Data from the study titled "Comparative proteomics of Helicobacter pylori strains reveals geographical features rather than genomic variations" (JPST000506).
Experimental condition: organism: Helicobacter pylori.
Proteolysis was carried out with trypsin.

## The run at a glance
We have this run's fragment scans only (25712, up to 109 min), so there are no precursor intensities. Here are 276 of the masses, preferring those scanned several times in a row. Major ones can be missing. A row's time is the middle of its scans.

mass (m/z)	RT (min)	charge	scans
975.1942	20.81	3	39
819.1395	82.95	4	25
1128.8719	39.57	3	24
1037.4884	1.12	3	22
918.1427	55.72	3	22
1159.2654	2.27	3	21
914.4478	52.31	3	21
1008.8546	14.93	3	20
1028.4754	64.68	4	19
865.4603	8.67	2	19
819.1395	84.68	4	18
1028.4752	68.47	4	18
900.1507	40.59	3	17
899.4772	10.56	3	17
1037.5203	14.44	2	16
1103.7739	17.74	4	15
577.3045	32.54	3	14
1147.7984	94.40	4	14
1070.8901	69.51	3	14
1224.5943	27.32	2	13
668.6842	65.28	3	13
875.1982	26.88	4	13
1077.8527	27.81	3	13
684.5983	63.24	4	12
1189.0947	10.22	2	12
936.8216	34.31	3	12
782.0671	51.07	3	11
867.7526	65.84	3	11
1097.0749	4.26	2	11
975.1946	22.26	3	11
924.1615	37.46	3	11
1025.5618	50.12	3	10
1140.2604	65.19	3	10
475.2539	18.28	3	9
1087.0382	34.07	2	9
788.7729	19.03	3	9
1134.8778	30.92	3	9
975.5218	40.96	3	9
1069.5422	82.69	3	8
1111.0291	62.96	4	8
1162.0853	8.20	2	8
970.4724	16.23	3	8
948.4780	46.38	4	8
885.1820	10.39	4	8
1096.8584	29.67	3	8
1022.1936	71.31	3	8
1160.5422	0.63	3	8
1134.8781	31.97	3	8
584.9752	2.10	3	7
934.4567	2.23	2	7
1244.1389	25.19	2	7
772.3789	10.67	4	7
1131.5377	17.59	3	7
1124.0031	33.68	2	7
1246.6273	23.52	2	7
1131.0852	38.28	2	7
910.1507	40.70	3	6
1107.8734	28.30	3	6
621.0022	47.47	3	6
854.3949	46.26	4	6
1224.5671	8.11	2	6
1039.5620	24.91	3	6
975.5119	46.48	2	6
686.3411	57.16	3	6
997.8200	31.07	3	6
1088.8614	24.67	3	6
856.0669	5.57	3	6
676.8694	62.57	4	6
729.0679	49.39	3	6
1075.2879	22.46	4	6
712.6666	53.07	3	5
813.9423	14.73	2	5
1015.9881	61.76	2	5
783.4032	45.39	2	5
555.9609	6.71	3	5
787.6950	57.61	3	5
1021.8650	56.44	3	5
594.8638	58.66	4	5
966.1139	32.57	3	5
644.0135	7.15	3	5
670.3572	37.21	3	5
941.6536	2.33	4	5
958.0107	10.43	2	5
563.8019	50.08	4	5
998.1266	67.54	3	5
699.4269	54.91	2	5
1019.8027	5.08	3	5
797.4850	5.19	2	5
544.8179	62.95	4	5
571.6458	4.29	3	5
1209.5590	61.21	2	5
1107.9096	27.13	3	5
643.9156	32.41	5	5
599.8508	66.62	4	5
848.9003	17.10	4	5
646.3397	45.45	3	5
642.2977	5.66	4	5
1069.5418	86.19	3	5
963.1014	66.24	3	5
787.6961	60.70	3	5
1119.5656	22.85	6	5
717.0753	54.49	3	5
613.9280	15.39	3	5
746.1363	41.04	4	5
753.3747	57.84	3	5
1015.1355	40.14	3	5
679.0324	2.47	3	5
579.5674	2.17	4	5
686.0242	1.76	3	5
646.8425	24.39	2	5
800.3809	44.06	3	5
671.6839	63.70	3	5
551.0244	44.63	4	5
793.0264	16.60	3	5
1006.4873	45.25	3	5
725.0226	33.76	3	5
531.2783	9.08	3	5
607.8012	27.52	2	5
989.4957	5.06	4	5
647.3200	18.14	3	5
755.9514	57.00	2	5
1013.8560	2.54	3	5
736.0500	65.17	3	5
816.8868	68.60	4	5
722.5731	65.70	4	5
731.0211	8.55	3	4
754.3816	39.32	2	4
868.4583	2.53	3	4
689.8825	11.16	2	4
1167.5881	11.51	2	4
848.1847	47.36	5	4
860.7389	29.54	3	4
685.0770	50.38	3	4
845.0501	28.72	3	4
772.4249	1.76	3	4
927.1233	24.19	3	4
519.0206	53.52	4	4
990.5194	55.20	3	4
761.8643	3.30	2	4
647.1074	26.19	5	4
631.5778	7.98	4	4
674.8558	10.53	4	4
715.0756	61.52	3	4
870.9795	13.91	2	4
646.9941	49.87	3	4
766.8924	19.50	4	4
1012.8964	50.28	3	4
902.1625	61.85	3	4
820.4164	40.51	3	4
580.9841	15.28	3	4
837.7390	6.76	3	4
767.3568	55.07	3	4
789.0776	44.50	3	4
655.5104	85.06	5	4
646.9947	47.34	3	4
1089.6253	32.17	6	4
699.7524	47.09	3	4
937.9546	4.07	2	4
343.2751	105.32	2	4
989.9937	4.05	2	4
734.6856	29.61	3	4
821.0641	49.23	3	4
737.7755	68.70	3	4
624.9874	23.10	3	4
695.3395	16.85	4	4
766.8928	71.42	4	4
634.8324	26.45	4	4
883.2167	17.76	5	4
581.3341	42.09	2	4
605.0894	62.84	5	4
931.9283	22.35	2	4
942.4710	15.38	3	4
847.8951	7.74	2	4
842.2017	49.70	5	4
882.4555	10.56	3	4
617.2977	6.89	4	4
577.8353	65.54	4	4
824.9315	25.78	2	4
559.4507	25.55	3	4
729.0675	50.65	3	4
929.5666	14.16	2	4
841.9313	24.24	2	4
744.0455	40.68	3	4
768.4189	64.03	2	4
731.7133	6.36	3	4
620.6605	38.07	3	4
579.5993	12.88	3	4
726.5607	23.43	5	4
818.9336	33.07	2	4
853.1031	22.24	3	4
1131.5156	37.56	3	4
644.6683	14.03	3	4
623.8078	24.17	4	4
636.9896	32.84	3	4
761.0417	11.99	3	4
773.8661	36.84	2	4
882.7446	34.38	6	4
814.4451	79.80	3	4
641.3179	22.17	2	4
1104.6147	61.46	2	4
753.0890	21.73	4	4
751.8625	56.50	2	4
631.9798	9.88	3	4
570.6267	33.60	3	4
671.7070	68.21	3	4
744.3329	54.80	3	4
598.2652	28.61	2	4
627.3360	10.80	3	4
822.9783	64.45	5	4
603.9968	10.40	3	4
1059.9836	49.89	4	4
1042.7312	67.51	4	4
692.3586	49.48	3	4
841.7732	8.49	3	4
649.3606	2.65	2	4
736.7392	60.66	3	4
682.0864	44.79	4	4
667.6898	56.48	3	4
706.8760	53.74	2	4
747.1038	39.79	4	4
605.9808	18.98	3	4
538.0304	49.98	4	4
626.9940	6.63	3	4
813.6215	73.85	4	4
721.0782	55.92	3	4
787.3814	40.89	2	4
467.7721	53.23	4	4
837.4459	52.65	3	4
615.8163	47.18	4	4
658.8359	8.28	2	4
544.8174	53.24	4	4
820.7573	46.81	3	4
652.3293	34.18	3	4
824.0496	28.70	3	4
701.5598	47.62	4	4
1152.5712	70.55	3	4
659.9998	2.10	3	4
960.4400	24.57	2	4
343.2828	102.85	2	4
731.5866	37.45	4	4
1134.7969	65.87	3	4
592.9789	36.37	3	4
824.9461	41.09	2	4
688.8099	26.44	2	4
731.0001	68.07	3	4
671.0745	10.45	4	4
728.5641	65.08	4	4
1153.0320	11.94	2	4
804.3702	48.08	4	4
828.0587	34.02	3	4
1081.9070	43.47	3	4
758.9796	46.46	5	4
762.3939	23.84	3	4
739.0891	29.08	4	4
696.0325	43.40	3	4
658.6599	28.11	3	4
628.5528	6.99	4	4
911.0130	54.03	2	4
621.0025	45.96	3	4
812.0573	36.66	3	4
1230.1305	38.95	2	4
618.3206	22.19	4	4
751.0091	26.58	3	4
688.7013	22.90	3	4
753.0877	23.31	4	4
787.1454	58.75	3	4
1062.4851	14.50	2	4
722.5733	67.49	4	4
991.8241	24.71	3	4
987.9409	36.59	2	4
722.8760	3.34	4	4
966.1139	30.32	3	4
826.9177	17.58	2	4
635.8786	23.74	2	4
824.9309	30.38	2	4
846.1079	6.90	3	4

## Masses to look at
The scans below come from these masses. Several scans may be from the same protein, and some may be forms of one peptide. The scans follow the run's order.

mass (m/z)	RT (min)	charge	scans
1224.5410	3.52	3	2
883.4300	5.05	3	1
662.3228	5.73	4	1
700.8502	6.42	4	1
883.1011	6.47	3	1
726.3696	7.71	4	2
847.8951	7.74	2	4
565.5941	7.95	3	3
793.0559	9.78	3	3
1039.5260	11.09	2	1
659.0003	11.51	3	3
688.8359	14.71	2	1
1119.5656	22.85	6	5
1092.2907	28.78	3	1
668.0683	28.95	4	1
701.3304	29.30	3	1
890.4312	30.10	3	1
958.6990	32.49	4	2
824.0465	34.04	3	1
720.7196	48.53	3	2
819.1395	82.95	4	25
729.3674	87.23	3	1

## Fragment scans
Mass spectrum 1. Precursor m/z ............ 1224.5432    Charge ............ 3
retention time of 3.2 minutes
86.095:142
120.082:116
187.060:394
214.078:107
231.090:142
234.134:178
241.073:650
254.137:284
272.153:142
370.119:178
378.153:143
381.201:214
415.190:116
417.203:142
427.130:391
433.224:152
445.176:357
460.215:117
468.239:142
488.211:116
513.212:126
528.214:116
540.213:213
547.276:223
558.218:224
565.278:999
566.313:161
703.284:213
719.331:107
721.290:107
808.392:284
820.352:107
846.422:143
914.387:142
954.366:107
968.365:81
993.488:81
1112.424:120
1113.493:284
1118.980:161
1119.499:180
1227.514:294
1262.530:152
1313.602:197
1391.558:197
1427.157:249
Proposed peptide: EEEGIYVDITTGEPLFSSADKYDSGC(cam)GWPSFSK (fairly high)
Protein: Peptide methionine sulfoxide reductase MsrA/MsrB (msrAB, Q9ZMK8)
Peak identities: 565.28 is y5+, 241.07 is b2-H2O+, 427.13 is b4-H2O+, 1227.51 is y11+, 808.39 is y7+, 558.22 is b5+, 547.28 is y5-H2O+, 381.20 is y3+, 540.21 is b5-H2O+, 703.28 is b6-H2O+, 234.13 is y2+, 370.12 is b3-H2O+, 378.15 is int(YVD), 86.10 is imm L/I, 231.09 is a2+, 468.24 is y4+, 513.21 is y9++, 1112.42 is y10+, 120.08 is imm F, 820.35 is b7+, 721.29 is b6+

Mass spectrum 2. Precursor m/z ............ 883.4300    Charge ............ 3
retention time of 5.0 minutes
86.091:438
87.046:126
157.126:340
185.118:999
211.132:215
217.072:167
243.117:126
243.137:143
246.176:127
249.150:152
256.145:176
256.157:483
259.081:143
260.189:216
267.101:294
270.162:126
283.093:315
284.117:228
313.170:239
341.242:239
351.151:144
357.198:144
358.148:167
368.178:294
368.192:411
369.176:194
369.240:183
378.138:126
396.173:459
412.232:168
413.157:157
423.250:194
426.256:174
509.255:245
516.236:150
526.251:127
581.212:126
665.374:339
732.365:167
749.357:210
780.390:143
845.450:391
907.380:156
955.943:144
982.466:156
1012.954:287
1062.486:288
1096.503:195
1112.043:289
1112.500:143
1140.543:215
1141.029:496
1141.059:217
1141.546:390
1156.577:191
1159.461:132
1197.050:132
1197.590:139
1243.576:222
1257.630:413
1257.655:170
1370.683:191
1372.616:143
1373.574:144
Proposed peptide: LAALGVVDSEIAHEFNSN(deam)DLEYLK (fairly high)
Protein: a variant or close relative of Isoleucine--tRNA ligase (ileS, P56456)
Peak identities: 1141.03 is y20++ isotope, 256.16 is b3+, 1141.55 is y20++ 2nd isotope, 157.13 is a2+, 665.37 is y5+, 1112.04 is y19++, 1062.49 is y18++, 1012.95 is y17++, 1243.58 is y10+, 1141.06 is y20++ isotope, 260.19 is y2+, 1140.54 is y20++, 1096.50 is y9+, 423.25 is y3+, 369.24 is b4+, 426.26 is b5+, 982.47 is y8+, 780.39 is y6+, 1372.62 is y11+, 1197.05 is y21++

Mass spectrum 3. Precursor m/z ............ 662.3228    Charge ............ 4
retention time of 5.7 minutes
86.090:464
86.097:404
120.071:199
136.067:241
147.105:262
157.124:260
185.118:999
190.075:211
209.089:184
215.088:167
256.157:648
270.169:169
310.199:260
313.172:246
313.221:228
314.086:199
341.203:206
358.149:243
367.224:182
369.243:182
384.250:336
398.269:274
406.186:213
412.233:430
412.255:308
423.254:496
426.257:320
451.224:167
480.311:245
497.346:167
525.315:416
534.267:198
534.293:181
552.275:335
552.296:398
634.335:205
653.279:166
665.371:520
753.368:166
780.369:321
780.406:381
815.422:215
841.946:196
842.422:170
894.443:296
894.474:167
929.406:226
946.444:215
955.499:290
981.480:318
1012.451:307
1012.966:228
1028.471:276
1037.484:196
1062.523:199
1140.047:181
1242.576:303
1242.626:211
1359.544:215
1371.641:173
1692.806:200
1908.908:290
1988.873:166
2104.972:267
Proposed peptide: LAALGVVDNAITHEFNSNDLEYLK (fairly high)
Protein: a variant or close relative of Isoleucine--tRNA ligase (ileS, P56456)
Peak identities: 185.12 is b2+, 256.16 is b3+, 665.37 is y5+, 423.25 is y3+, 525.32 is b6+, 86.10 is imm L/I, 552.30 is y4+, 780.41 is y6+, 426.26 is b5+, 981.48 is y8+, 1242.58 is y10+, 894.44 is y7+, 398.27 is a5+, 2104.97 is y18-NH3+, 147.11 is y1+, 406.19 is int(LEY), 369.24 is b4+, 534.29 is y4-H2O+, 1371.64 is y11+

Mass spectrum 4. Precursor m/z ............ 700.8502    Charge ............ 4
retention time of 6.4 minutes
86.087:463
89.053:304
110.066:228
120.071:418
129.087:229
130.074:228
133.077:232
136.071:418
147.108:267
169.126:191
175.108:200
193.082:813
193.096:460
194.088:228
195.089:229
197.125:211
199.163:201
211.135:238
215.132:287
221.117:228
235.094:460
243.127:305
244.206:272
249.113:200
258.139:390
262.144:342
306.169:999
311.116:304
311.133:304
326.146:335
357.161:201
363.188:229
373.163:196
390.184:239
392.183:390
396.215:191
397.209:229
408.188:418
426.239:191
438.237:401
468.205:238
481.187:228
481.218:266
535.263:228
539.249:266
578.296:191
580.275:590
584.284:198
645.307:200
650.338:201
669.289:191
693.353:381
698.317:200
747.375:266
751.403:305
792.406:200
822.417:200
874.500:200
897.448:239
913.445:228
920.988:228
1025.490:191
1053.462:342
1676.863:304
Proposed peptide: (cam)-YISANHAVLVAPVLELFSHEYNEK (very low)
Protein: Arginine decarboxylase (B0X69_01055, A0A1Q2SC90), if the peptide is right
Peak identities: 306.17 is a2+, 193.10 is a1+, 258.14 is y2-H2O+, 1053.46 is y8+, 147.11 is y1+, 390.18 is y3+, 535.26 is y4-H2O+, 913.45 is b8+, 874.50 is b16++, 373.16 is y3-NH3+

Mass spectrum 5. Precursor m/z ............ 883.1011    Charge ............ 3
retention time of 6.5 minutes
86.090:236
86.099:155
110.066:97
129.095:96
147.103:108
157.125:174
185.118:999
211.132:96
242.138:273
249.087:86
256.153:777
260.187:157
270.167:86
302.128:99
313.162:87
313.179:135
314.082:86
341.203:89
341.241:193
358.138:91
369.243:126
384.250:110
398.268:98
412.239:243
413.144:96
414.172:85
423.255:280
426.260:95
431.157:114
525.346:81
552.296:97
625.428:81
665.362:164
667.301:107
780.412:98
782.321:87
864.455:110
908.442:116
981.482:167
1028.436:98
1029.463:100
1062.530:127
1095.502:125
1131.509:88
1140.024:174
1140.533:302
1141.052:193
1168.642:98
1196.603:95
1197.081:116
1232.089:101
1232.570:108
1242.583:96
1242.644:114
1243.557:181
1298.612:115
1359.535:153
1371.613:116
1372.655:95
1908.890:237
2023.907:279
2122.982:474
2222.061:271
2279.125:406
Relative to scan 2, the neutral mass is about 0.99 Da lighter. Recurring here: that scan's b3+, b4+, b5+, y2+, y3+ and y5+. Shifted by that mass: scan 2's y8+ to 981.48, y9+ to 1095.50, y10+ to 1242.58, y11+ to 1371.61.
Proposed peptide: LAALGVVDSEIAHEFNSNDLEYLK (high)
Protein: a variant or close relative of Isoleucine--tRNA ligase (ileS, P56456)
Peak identities: 256.15 is b3+, 2122.98 is y18+, 2279.13 is y20+, 1140.53 is y20++ isotope, 423.26 is y3+, 2023.91 is y17+, 2222.06 is y19+, 1908.89 is y16+, 1141.05 is y20++ 2nd isotope, 1140.02 is y20++, 981.48 is y8+, 665.36 is y5+, 260.19 is y2+, 86.10 is imm L/I, 313.18 is int(AALG), 369.24 is b4+, 1095.50 is y9+, 1371.61 is y11+, 1232.57 is y22++ isotope, 1232.09 is y22++, 302.13 is int(VDS), 398.27 is a5+, 780.41 is y6+, 552.30 is y4+, 1242.58 is y10+, 426.26 is b5+, 1196.60 is y21++, 1131.51 is y20-NH3++, 414.17 is int(HEF), 525.35 is b6+

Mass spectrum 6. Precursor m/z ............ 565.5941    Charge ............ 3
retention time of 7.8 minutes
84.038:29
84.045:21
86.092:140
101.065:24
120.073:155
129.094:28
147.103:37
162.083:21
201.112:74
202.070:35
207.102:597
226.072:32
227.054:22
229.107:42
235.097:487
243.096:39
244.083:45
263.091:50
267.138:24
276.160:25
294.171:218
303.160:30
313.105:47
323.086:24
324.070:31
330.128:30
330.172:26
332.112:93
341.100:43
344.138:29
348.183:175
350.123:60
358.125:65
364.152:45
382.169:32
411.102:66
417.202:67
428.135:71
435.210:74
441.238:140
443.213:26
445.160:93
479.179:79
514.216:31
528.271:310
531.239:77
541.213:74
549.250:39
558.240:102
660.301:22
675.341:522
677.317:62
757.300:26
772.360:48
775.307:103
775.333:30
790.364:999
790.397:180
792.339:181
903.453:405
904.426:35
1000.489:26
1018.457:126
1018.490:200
Proposed peptide: SFLSNQDLDFSFFK (high)
Protein: Cag pathogenicity island protein (HP0543, Q75X45)
Peak identities: 790.36 is y6+, 207.10 is a2+, 675.34 is y5+, 235.10 is b2+, 903.45 is y7+, 528.27 is y4+, 294.17 is y2+, 1018.49 is y8+, 792.34 is b7+, 348.18 is b3+, 441.24 is y3+, 86.09 is imm L/I, 445.16 is int(SNQD), 332.11 is int(DFS-H2O), 531.24 is b5-H2O+, 435.21 is b4+, 417.20 is b4-H2O+, 358.13 is int(NQD), 677.32 is b6+, 350.12 is int(DFS), 772.36 is y6-H2O+, 549.25 is b5+, 382.17 is int(FSF), 775.33 is b7-NH3+, 344.14 is int(DLD), 330.17 is b3-H2O+, 443.21 is y7-H2O++, 1000.49 is y8-H2O+, 276.16 is y2-H2O+, 660.30 is b6-NH3+, 84.05 is imm Q-NH3

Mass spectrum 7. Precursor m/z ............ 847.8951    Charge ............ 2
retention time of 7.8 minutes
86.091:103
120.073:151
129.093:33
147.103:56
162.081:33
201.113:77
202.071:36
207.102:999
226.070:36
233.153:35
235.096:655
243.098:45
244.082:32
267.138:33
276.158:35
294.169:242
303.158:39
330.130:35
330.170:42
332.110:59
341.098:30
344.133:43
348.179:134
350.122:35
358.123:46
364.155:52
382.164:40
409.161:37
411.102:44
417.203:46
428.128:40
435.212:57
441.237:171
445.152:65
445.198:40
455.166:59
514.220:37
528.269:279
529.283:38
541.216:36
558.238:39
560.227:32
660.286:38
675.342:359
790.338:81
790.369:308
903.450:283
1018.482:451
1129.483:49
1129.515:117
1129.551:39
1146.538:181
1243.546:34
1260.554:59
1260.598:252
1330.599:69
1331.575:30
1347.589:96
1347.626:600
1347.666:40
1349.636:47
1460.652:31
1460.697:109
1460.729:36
Same neutral mass as scan 6, in a different charge state and at about the same time. The peaks in common include scan 6's b4+, y2+, y3+, y4+, y5+, y6+, y7+ and y8+.
Proposed peptide: SFLSNQDLDFSFFK (high)
Protein: Cag pathogenicity island protein (HP0543, Q75X45)
Peak identities: 235.10 is b2+, 1347.63 is y11+, 1018.48 is y8+, 675.34 is y5+, 790.37 is y6+, 903.45 is y7+, 528.27 is y4+, 1260.60 is y10+, 294.17 is y2+, 1146.54 is y9+, 441.24 is y3+, 348.18 is b3+, 1129.52 is y9-NH3+, 1460.70 is y12+, 1330.60 is y11-NH3+, 435.21 is b4+, 417.20 is b4-H2O+, 330.17 is b3-H2O+, 660.29 is b6-NH3+, 1243.55 is y10-NH3+

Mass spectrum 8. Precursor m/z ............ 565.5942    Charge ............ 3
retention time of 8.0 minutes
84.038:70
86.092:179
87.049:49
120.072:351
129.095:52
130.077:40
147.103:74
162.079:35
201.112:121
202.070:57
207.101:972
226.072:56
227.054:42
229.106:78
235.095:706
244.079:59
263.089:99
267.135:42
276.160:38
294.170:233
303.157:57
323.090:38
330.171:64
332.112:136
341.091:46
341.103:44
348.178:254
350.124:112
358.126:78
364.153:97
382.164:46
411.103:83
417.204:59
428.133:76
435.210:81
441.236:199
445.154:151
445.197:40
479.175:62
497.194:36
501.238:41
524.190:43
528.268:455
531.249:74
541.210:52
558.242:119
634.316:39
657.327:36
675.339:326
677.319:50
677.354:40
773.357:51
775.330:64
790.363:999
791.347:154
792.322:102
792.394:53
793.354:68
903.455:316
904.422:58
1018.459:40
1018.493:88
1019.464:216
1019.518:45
The same precursor as scan 6 and at about the same time. Shared peaks include that scan's b7+, y2+, y3+, y4+, y5+, y6+, y7+ and y8+.
Proposed peptide: SFLSNQDLDFSFFK (high)
Protein: Cag pathogenicity island protein (HP0543, Q75X45)
Peak identities: 790.36 is y6+, 207.10 is a2+, 235.10 is b2+, 528.27 is y4+, 675.34 is y5+, 903.46 is y7+, 348.18 is b3+, 294.17 is y2+, 441.24 is y3+, 86.09 is imm L/I, 445.15 is int(SNQD), 332.11 is int(DFS-H2O), 350.12 is int(DFS), 792.32 is b7+, 364.15 is int(FSF-H2O), 1018.49 is y8+, 435.21 is b4+, 358.13 is int(NQD), 531.25 is b5-H2O+, 147.10 is y1+, 330.17 is b3-H2O+, 775.33 is b7-NH3+, 417.20 is b4-H2O+, 773.36 is y6-NH3+, 677.32 is b6+, 382.16 is int(FSF), 501.24 is y8-NH3++, 276.16 is y2-H2O+, 497.19 is int(DFSF), 657.33 is y5-H2O+

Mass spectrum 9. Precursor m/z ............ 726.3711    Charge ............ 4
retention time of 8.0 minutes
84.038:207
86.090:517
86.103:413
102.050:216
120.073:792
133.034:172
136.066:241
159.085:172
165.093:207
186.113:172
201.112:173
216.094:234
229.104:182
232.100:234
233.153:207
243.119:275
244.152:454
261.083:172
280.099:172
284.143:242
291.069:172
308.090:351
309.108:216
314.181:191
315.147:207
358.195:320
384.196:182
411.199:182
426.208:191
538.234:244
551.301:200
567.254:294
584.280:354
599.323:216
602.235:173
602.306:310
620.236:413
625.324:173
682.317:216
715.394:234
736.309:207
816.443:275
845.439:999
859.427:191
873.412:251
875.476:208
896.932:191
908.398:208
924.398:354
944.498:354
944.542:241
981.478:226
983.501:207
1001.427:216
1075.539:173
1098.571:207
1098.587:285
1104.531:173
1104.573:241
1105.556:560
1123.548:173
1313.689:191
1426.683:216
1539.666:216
Proposed peptide: no reliable match

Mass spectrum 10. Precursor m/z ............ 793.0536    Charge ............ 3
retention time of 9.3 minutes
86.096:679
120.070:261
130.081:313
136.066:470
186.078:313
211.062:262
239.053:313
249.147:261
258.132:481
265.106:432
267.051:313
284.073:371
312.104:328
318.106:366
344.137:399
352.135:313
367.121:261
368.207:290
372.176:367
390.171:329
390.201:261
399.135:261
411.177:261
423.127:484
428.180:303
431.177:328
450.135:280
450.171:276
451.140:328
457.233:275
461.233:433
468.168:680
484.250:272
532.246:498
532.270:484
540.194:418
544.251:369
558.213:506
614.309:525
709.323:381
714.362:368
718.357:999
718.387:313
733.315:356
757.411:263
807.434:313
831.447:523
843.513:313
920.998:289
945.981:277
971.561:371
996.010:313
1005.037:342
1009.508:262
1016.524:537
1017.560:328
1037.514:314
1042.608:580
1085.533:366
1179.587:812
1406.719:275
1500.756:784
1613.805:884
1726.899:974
Proposed peptide: unknown

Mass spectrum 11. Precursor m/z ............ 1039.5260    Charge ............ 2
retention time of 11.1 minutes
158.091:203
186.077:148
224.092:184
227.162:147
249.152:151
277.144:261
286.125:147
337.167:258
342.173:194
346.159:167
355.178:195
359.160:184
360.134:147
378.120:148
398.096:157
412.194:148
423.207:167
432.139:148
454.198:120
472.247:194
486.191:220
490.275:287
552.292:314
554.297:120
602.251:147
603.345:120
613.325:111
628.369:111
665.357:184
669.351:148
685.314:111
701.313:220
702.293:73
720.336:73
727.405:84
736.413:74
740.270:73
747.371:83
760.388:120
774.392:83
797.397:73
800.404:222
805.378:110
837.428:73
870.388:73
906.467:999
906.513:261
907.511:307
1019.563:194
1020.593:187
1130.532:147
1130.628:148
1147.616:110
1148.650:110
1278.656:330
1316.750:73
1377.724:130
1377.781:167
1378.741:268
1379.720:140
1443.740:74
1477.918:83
Proposed peptide: NAMDLGVVMQLPGSIYLEK (fairly high)
Protein: a variant or close relative of Bifunctional protein GlmU (glmU, A0A7K1P3M2)
Peak identities: 906.47 is y8+, 1278.66 is y11+, 552.29 is y4+, 701.31 is b7+, 158.09 is a2+, 472.25 is int(VMQL), 1019.56 is y9+, 432.14 is b4+, 602.25 is b6+, 1377.72 is y12+, 1147.62 is y10+

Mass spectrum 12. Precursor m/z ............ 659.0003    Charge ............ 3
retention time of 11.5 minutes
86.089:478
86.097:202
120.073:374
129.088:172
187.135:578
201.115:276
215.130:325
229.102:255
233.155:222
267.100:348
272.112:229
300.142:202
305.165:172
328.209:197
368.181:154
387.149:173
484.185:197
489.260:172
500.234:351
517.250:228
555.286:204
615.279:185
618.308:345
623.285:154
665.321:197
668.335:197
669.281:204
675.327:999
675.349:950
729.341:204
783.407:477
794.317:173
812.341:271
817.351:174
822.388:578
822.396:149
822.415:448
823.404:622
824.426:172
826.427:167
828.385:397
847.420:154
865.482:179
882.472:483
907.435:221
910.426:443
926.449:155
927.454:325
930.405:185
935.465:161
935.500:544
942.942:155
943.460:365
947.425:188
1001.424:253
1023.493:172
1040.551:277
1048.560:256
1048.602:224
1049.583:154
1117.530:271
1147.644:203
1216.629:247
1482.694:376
Proposed peptide: NTGNIDNVVLIFGESLNR (high)
Protein: Sulfatase-like hydrolase/transferase (HG562_07830, A0AAE7P724)
Peak identities: 675.35 is y6+, 935.50 is y8+, 822.42 is y7+, 910.43 is b9-NH3+, 828.39 is b8+, 500.23 is b5+, 618.31 is y5+, 927.45 is b9+, 1040.55 is b10+, 1048.56 is y9+, 729.34 is b7+, 1147.64 is y10+, 86.10 is imm L/I, 615.28 is b6+, 387.15 is b4+, 489.26 is y4+, 1023.49 is b10-NH3+

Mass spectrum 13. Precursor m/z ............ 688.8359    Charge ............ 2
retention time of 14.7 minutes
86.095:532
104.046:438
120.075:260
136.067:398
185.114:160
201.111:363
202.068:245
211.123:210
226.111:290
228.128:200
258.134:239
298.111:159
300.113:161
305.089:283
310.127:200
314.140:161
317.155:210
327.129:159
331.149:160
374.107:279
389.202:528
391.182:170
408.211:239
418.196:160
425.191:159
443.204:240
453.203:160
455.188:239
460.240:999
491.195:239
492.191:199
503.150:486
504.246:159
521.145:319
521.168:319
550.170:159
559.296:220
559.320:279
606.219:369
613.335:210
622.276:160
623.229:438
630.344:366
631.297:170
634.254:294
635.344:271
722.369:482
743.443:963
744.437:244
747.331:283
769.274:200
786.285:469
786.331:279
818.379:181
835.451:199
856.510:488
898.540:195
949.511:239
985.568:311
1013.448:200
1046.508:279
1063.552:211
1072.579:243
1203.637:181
Proposed peptide: (ac)-MMSEIIAVANQK (high)
Protein: a variant or close relative of ParA family protein (F7218_06270, A0A1Q2PBS4)
Peak identities: 460.24 is y4+, 743.44 is y7+, 86.10 is imm L/I, 389.20 is y3+, 856.51 is y8+, 503.15 is b4-H2O+, 630.34 is y6+, 521.17 is b4+, 985.57 is y9+, 634.25 is b5+, 305.09 is b2+, 747.33 is b6+, 374.11 is b3-H2O+, 559.32 is y5+, 744.44 is y7+ isotope, 1072.58 is y10+, 443.20 is y4-NH3+, 258.13 is y2-NH3+, 613.34 is y6-NH3+, 818.38 is b7+, 1203.64 is y11+, 314.14 is int(ANQ)

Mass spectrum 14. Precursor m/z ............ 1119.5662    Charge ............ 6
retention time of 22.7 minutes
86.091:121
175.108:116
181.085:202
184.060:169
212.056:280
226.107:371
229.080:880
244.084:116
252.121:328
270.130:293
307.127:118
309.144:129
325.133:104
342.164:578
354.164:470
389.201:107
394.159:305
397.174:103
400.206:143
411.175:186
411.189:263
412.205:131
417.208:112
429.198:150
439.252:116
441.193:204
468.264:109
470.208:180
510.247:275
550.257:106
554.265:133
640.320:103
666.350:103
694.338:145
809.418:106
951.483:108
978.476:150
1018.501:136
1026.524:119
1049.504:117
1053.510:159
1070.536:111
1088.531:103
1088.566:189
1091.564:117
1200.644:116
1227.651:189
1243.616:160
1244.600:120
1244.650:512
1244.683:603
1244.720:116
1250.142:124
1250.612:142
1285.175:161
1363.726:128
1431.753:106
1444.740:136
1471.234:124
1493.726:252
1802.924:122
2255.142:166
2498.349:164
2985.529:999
Proposed peptide: no reliable match

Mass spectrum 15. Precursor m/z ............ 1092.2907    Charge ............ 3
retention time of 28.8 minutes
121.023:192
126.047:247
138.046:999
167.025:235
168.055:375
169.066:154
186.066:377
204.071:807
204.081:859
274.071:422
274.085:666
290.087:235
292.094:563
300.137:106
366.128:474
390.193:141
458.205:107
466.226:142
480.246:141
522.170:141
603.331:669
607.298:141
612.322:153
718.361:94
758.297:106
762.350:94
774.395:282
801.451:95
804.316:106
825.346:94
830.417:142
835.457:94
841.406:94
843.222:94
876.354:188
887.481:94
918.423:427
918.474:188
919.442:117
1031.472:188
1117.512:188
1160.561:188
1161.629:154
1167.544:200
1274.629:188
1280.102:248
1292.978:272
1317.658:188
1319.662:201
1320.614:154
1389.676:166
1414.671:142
Proposed peptide: no confident match

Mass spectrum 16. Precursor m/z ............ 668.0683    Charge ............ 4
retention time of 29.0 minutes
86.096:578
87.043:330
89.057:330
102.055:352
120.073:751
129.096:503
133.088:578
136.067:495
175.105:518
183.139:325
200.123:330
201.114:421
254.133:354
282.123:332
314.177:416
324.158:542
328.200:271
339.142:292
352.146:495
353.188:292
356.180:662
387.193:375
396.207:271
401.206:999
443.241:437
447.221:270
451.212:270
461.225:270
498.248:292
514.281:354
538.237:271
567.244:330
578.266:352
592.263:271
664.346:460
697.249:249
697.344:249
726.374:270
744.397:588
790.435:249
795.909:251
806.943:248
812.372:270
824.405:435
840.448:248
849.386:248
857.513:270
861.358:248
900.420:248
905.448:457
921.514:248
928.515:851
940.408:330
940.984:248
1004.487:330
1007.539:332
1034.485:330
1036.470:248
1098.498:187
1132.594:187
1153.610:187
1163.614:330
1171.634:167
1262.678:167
Proposed peptide: SLELFAETMGSLN(deam)LKEDEFLPER (medium)
Protein: Zinc protease PqqE (pqqE, O25656), if the peptide is right
Peak identities: 401.21 is y3+, 86.10 is imm L/I, 905.45 is y7+, 443.24 is b4+, 824.41 is y14++, 201.11 is y3++, 387.19 is y6-NH3++, 514.28 is y4+, 102.06 is imm E, 1004.49 is b9-H2O+, 1034.49 is y8+, 795.91 is y13++, 790.44 is y6+

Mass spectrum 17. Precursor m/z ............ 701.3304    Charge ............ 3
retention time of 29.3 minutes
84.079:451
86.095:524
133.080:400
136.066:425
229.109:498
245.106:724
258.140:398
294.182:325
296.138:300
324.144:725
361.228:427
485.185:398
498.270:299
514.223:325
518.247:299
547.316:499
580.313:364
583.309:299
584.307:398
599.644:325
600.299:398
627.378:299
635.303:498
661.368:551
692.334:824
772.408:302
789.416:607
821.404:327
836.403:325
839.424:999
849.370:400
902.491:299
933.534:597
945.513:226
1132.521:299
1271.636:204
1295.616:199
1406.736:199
Proposed peptide: HWTPIGFMDDIQNWTLK (high)
Protein: Zinc protease PqqE (pqqE, O25656)
Peak identities: 839.42 is b7+, 692.33 is b6+, 324.14 is b2+, 789.42 is y6+, 661.37 is y5+, 86.10 is imm L/I, 547.32 is y4+, 635.30 is b5+, 84.08 is imm K-NH3, 361.23 is y3+, 821.40 is b7-H2O+, 772.41 is y6-NH3+, 296.14 is a2+, 498.27 is int(WTPI), 902.49 is y7+, 1132.52 is y9+, 1295.62 is b11-H2O+

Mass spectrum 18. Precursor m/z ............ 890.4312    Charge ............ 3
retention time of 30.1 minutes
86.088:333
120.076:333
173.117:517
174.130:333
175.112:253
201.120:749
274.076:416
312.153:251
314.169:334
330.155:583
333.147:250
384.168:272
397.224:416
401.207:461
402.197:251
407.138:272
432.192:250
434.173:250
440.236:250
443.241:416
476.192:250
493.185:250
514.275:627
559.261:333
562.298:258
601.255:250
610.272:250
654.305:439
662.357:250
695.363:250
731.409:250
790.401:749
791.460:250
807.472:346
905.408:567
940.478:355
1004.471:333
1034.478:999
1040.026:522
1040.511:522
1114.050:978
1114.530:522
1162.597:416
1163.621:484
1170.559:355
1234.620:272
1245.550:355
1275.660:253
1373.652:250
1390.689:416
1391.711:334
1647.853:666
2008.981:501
Proposed peptide: SLELFAETMGSLN(deam)LKEDEFLPER (fairly high)
Protein: Zinc protease PqqE (pqqE, O25656)
Peak identities: 1034.48 is y8+, 1114.05 is y19++, 201.12 is b2+, 790.40 is b7+, 1647.85 is y14+, 330.16 is b3+, 905.41 is y7+, 1040.51 is y18++, 2008.98 is b18+, 401.21 is y3+, 443.24 is b4+, 1162.60 is y9+, 1390.69 is y11+, 940.48 is b17++, 1170.56 is y20++, 1391.71 is y11+ isotope, 1004.47 is b9-H2O+, 175.11 is y1+, 1275.66 is y10+, 312.15 is b3-H2O+, 1373.65 is y11-NH3+

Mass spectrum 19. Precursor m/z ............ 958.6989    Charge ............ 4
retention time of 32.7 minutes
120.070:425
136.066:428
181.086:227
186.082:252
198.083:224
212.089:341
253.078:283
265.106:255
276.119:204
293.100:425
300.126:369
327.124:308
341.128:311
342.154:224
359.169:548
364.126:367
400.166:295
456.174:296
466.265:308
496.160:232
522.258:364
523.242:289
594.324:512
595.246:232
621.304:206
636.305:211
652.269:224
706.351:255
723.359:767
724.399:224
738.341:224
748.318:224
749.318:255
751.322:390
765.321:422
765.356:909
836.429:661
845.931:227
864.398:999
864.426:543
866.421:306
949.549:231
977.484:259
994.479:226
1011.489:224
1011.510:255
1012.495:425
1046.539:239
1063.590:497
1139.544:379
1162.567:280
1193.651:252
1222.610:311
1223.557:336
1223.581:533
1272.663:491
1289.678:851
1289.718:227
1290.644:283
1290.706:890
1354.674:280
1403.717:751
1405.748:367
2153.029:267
Proposed peptide: IGVHDNEVFQTLYYEAMMTGQ(deam)NPENLIEQYRK (low); or IGVHDNEVFQTLYYEAMMTGQN(deam)PENLIEQYRK (very low); or IGVHDNEVFQTLYYEAMMTGQNPENLIEQYRK as its M+1 isotope (very low)
Protein: Trigger factor (tig, P56420)
Peak identities (top candidate): 765.36 is b7+, 1289.68 is y10+, 723.36 is y5+, 1403.72 is y11+, 836.43 is a8+, 864.43 is b8+, 1223.58 is b11-NH3+, 594.32 is y4+, 1063.59 is y8+, 1272.66 is y10-NH3+, 1012.50 is y17++, 1139.54 is b10+, 522.26 is b5+, 1222.61 is b11-H2O+, 466.27 is y3+, 456.17 is int(YYE), 2153.03 is y18+, 706.35 is y5-NH3+, 1046.54 is y8-NH3+, 949.55 is y7+, 845.93 is y14++, 994.48 is b9-NH3+, 748.32 is b7-NH3+, 1011.49 is b9+, 636.31 is b6+

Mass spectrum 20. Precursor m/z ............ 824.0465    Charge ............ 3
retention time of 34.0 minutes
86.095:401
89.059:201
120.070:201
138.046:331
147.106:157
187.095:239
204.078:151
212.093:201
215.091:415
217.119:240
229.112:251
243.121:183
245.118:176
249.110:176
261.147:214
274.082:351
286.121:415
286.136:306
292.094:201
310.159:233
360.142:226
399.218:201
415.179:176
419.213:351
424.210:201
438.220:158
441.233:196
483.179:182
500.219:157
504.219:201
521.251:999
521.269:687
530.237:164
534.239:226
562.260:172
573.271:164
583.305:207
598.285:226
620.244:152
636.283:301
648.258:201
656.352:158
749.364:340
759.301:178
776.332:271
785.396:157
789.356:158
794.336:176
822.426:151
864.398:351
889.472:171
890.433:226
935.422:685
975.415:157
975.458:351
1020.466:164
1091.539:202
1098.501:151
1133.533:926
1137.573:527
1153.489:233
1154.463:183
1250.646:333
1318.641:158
Proposed peptide: FTLGDM(ox)ELLDVEGVADIDPNYK (fairly high)
Protein: a variant or close relative of Cag pathogenicity island protein (cagA, Q8KZH6)
Peak identities: 1133.53 is b10-H2O+, 521.27 is y4+, 935.42 is y8+, 86.10 is imm L/I, 419.21 is b4+, 864.40 is y7+, 749.36 is y6+, 1250.65 is b11+, 286.14 is int(LGD), 636.28 is y5+, 310.16 is y2+, 1153.49 is y21-NH3++, 534.24 is b5+, 261.15 is y4++, 1091.54 is y10+, 399.22 is int(VADI), 424.21 is y3+, 504.22 is y4-NH3+, 249.11 is b2+, 415.18 is int(ADID), 147.11 is y1+, 822.43 is y15-NH3++

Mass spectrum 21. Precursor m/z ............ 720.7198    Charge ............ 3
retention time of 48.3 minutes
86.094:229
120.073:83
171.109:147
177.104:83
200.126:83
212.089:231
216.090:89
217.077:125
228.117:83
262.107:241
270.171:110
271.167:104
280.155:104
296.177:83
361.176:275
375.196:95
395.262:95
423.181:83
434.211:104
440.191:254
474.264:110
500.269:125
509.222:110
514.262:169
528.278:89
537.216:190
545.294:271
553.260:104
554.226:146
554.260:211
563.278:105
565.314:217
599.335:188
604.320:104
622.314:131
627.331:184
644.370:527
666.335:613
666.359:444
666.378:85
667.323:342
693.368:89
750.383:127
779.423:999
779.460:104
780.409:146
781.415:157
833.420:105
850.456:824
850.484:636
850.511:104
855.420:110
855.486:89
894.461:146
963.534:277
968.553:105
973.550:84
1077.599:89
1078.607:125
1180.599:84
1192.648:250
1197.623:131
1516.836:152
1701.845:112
Proposed peptide: VAVFNLPNLNN(deam)LAITNYIR (low); or VAVFNLPNLN(deam)NLAITNYIR (very low); or VAVFNLPNLNN(deam)LAITNYLR (very low)
Protein: Cag pathogenicity island protein (cagA, Q8KZH6)
Peak identities (top candidate): 779.42 is y6+, 850.48 is y7+, 644.37 is b6+, 666.36 is y5+, 963.53 is y8+, 1192.65 is y10+, 86.09 is imm L/I, 565.31 is y4+, 554.26 is int(PNLNN(deam)), 627.33 is b6-NH3+, 514.26 is b5-NH3+, 1516.84 is y13+, 171.11 is b2+, 1197.62 is b11+, 750.38 is y13-NH3++, 1078.61 is y9+, 270.17 is b3+, 474.26 is int(VFNL), 833.42 is y7-NH3+, 968.55 is b9+, 271.17 is y2-NH3+, 855.49 is b8+, 1180.60 is b11-NH3+

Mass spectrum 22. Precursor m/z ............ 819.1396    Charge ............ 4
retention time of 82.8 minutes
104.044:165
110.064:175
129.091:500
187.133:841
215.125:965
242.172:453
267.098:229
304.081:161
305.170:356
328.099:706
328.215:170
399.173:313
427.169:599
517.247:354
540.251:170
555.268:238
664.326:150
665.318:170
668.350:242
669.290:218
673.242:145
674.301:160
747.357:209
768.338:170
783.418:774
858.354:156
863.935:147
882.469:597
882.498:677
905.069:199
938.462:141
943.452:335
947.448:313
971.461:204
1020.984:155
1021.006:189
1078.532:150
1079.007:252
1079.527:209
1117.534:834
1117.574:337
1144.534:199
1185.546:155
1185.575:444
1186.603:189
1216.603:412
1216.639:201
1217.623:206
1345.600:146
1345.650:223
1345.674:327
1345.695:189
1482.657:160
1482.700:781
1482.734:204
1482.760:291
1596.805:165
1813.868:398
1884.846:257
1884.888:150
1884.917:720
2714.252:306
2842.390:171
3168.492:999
Proposed peptide: TLLKPDDVMDGVASMIHEVGIEAM(cam)FPDGTK (very low); or TLLKPDDVMDGVASMIH(cam)EVGIEAMFPDGTK (very low); or TLLKPDDVMDGVASMIHEVGIE(cam)AMFPDGTK (very low)
Protein: Urease subunit alpha (ureA, P14916), if the peptide is right
Peak identities (top candidate): 783.42 is b7+, 882.50 is b8+, 1185.58 is b11+, 1813.87 is y16-H2O+, 305.17 is y3+, 517.25 is y5+, 328.22 is b3+, 664.33 is y6+

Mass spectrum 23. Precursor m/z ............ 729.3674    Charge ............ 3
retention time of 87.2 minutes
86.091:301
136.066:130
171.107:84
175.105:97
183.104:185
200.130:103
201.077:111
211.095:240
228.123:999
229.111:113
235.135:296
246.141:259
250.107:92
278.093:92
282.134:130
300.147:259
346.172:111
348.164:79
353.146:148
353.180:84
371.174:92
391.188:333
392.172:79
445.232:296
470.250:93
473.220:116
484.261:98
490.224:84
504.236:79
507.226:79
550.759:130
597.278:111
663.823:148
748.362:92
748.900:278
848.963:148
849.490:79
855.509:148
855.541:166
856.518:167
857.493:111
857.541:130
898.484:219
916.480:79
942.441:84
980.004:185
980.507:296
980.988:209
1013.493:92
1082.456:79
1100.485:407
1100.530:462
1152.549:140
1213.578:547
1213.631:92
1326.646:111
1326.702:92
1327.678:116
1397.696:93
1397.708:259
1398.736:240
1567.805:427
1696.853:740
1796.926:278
Proposed peptide: LNYVEAVALISAH(cam)IMEEAR (medium)
Protein: Urease subunit alpha (ureA, P14916), if the peptide is right
Peak identities: 1696.85 is y15+, 1213.58 is y10+, 1100.53 is y9+, 1567.81 is y14+, 391.19 is b3+, 980.51 is y17++ isotope, 748.90 is y13++, 1397.71 is y12+, 898.48 is y16++, 980.00 is y17++, 663.82 is y11++, 848.96 is y15++, 550.76 is y9++, 473.22 is b4-NH3+, 748.36 is y6+, 1013.49 is y8+, 1326.70 is y11+, 942.44 is y7+, 507.23 is y8++, 504.24 is y4+

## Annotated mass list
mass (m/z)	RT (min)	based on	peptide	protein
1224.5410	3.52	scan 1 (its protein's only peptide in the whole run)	EEEGIYVDITTGEPLFSSADKYDSGC(cam)GWPSFSK	msrAB (rests on one peptide)
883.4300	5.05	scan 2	LAALGVVDSEIAHEFNSN(deam)DLEYLK	a variant or close relative of ileS
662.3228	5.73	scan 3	LAALGVVDNAITHEFNSNDLEYLK	a variant or close relative of ileS
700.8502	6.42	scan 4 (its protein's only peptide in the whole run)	(cam)-YISANHAVLVAPVLELFSHEYNEK (only a guess)	Arginine decarboxylase (A0A1Q2SC90), if the peptide is right (rests on one peptide)
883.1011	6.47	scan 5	LAALGVVDSEIAHEFNSNDLEYLK	a variant or close relative of ileS
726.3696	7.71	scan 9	unlabelled	-
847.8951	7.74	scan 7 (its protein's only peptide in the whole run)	SFLSNQDLDFSFFK	Cag pathogenicity island protein (Q75X45) (rests on one peptide)
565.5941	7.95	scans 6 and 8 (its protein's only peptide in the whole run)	SFLSNQDLDFSFFK	Cag pathogenicity island protein (Q75X45) (rests on one peptide)
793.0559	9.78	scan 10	unlabelled	-
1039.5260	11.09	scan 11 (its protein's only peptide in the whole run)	NAMDLGVVMQLPGSIYLEK	a variant or close relative of glmU (rests on one peptide)
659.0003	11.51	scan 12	NTGNIDNVVLIFGESLNR	Sulfatase-like hydrolase/transferase (A0AAE7P724)
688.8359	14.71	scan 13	(ac)-MMSEIIAVANQK	a variant or close relative of ParA family protein (A0A1Q2PBS4)
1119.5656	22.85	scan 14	unlabelled	-
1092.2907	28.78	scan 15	unlabelled	-
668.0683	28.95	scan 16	SLELFAETMGSLN(deam)LKEDEFLPER (uncertain)	pqqE, if the peptide is right
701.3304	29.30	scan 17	HWTPIGFMDDIQNWTLK	pqqE
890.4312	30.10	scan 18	SLELFAETMGSLN(deam)LKEDEFLPER	pqqE
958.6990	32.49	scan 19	IGVHDNEVFQTLYYEAMMTGQ(deam)NPENLIEQYRK (modification uncertain)	tig
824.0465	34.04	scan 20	FTLGDM(ox)ELLDVEGVADIDPNYK	a variant or close relative of cagA
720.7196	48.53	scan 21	VAVFNLPNLNN(deam)LAITNYIR (site uncertain)	cagA
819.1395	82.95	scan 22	TLLKPDDVMDGVASMIHEVGIEAM(cam)FPDGTK (only a guess)	ureA, if the peptide is right
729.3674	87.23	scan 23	LNYVEAVALISAH(cam)IMEEAR (uncertain)	ureA, if the peptide is right

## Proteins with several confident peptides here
- Scans 2, 3 and 5: 2 peptides of Isoleucine--tRNA ligase (ileS, P56456) or of its close relatives.
- Scans 17 and 18: 2 peptides of Zinc protease PqqE (pqqE, O25656). These scans cover residues 130-152 and 186-202 of its 444 residues. Scan 16 may belong here too.
- Scans 20 and 21: 2 peptides of Cag pathogenicity island protein (cagA, Q8KZH6) or of its close relatives.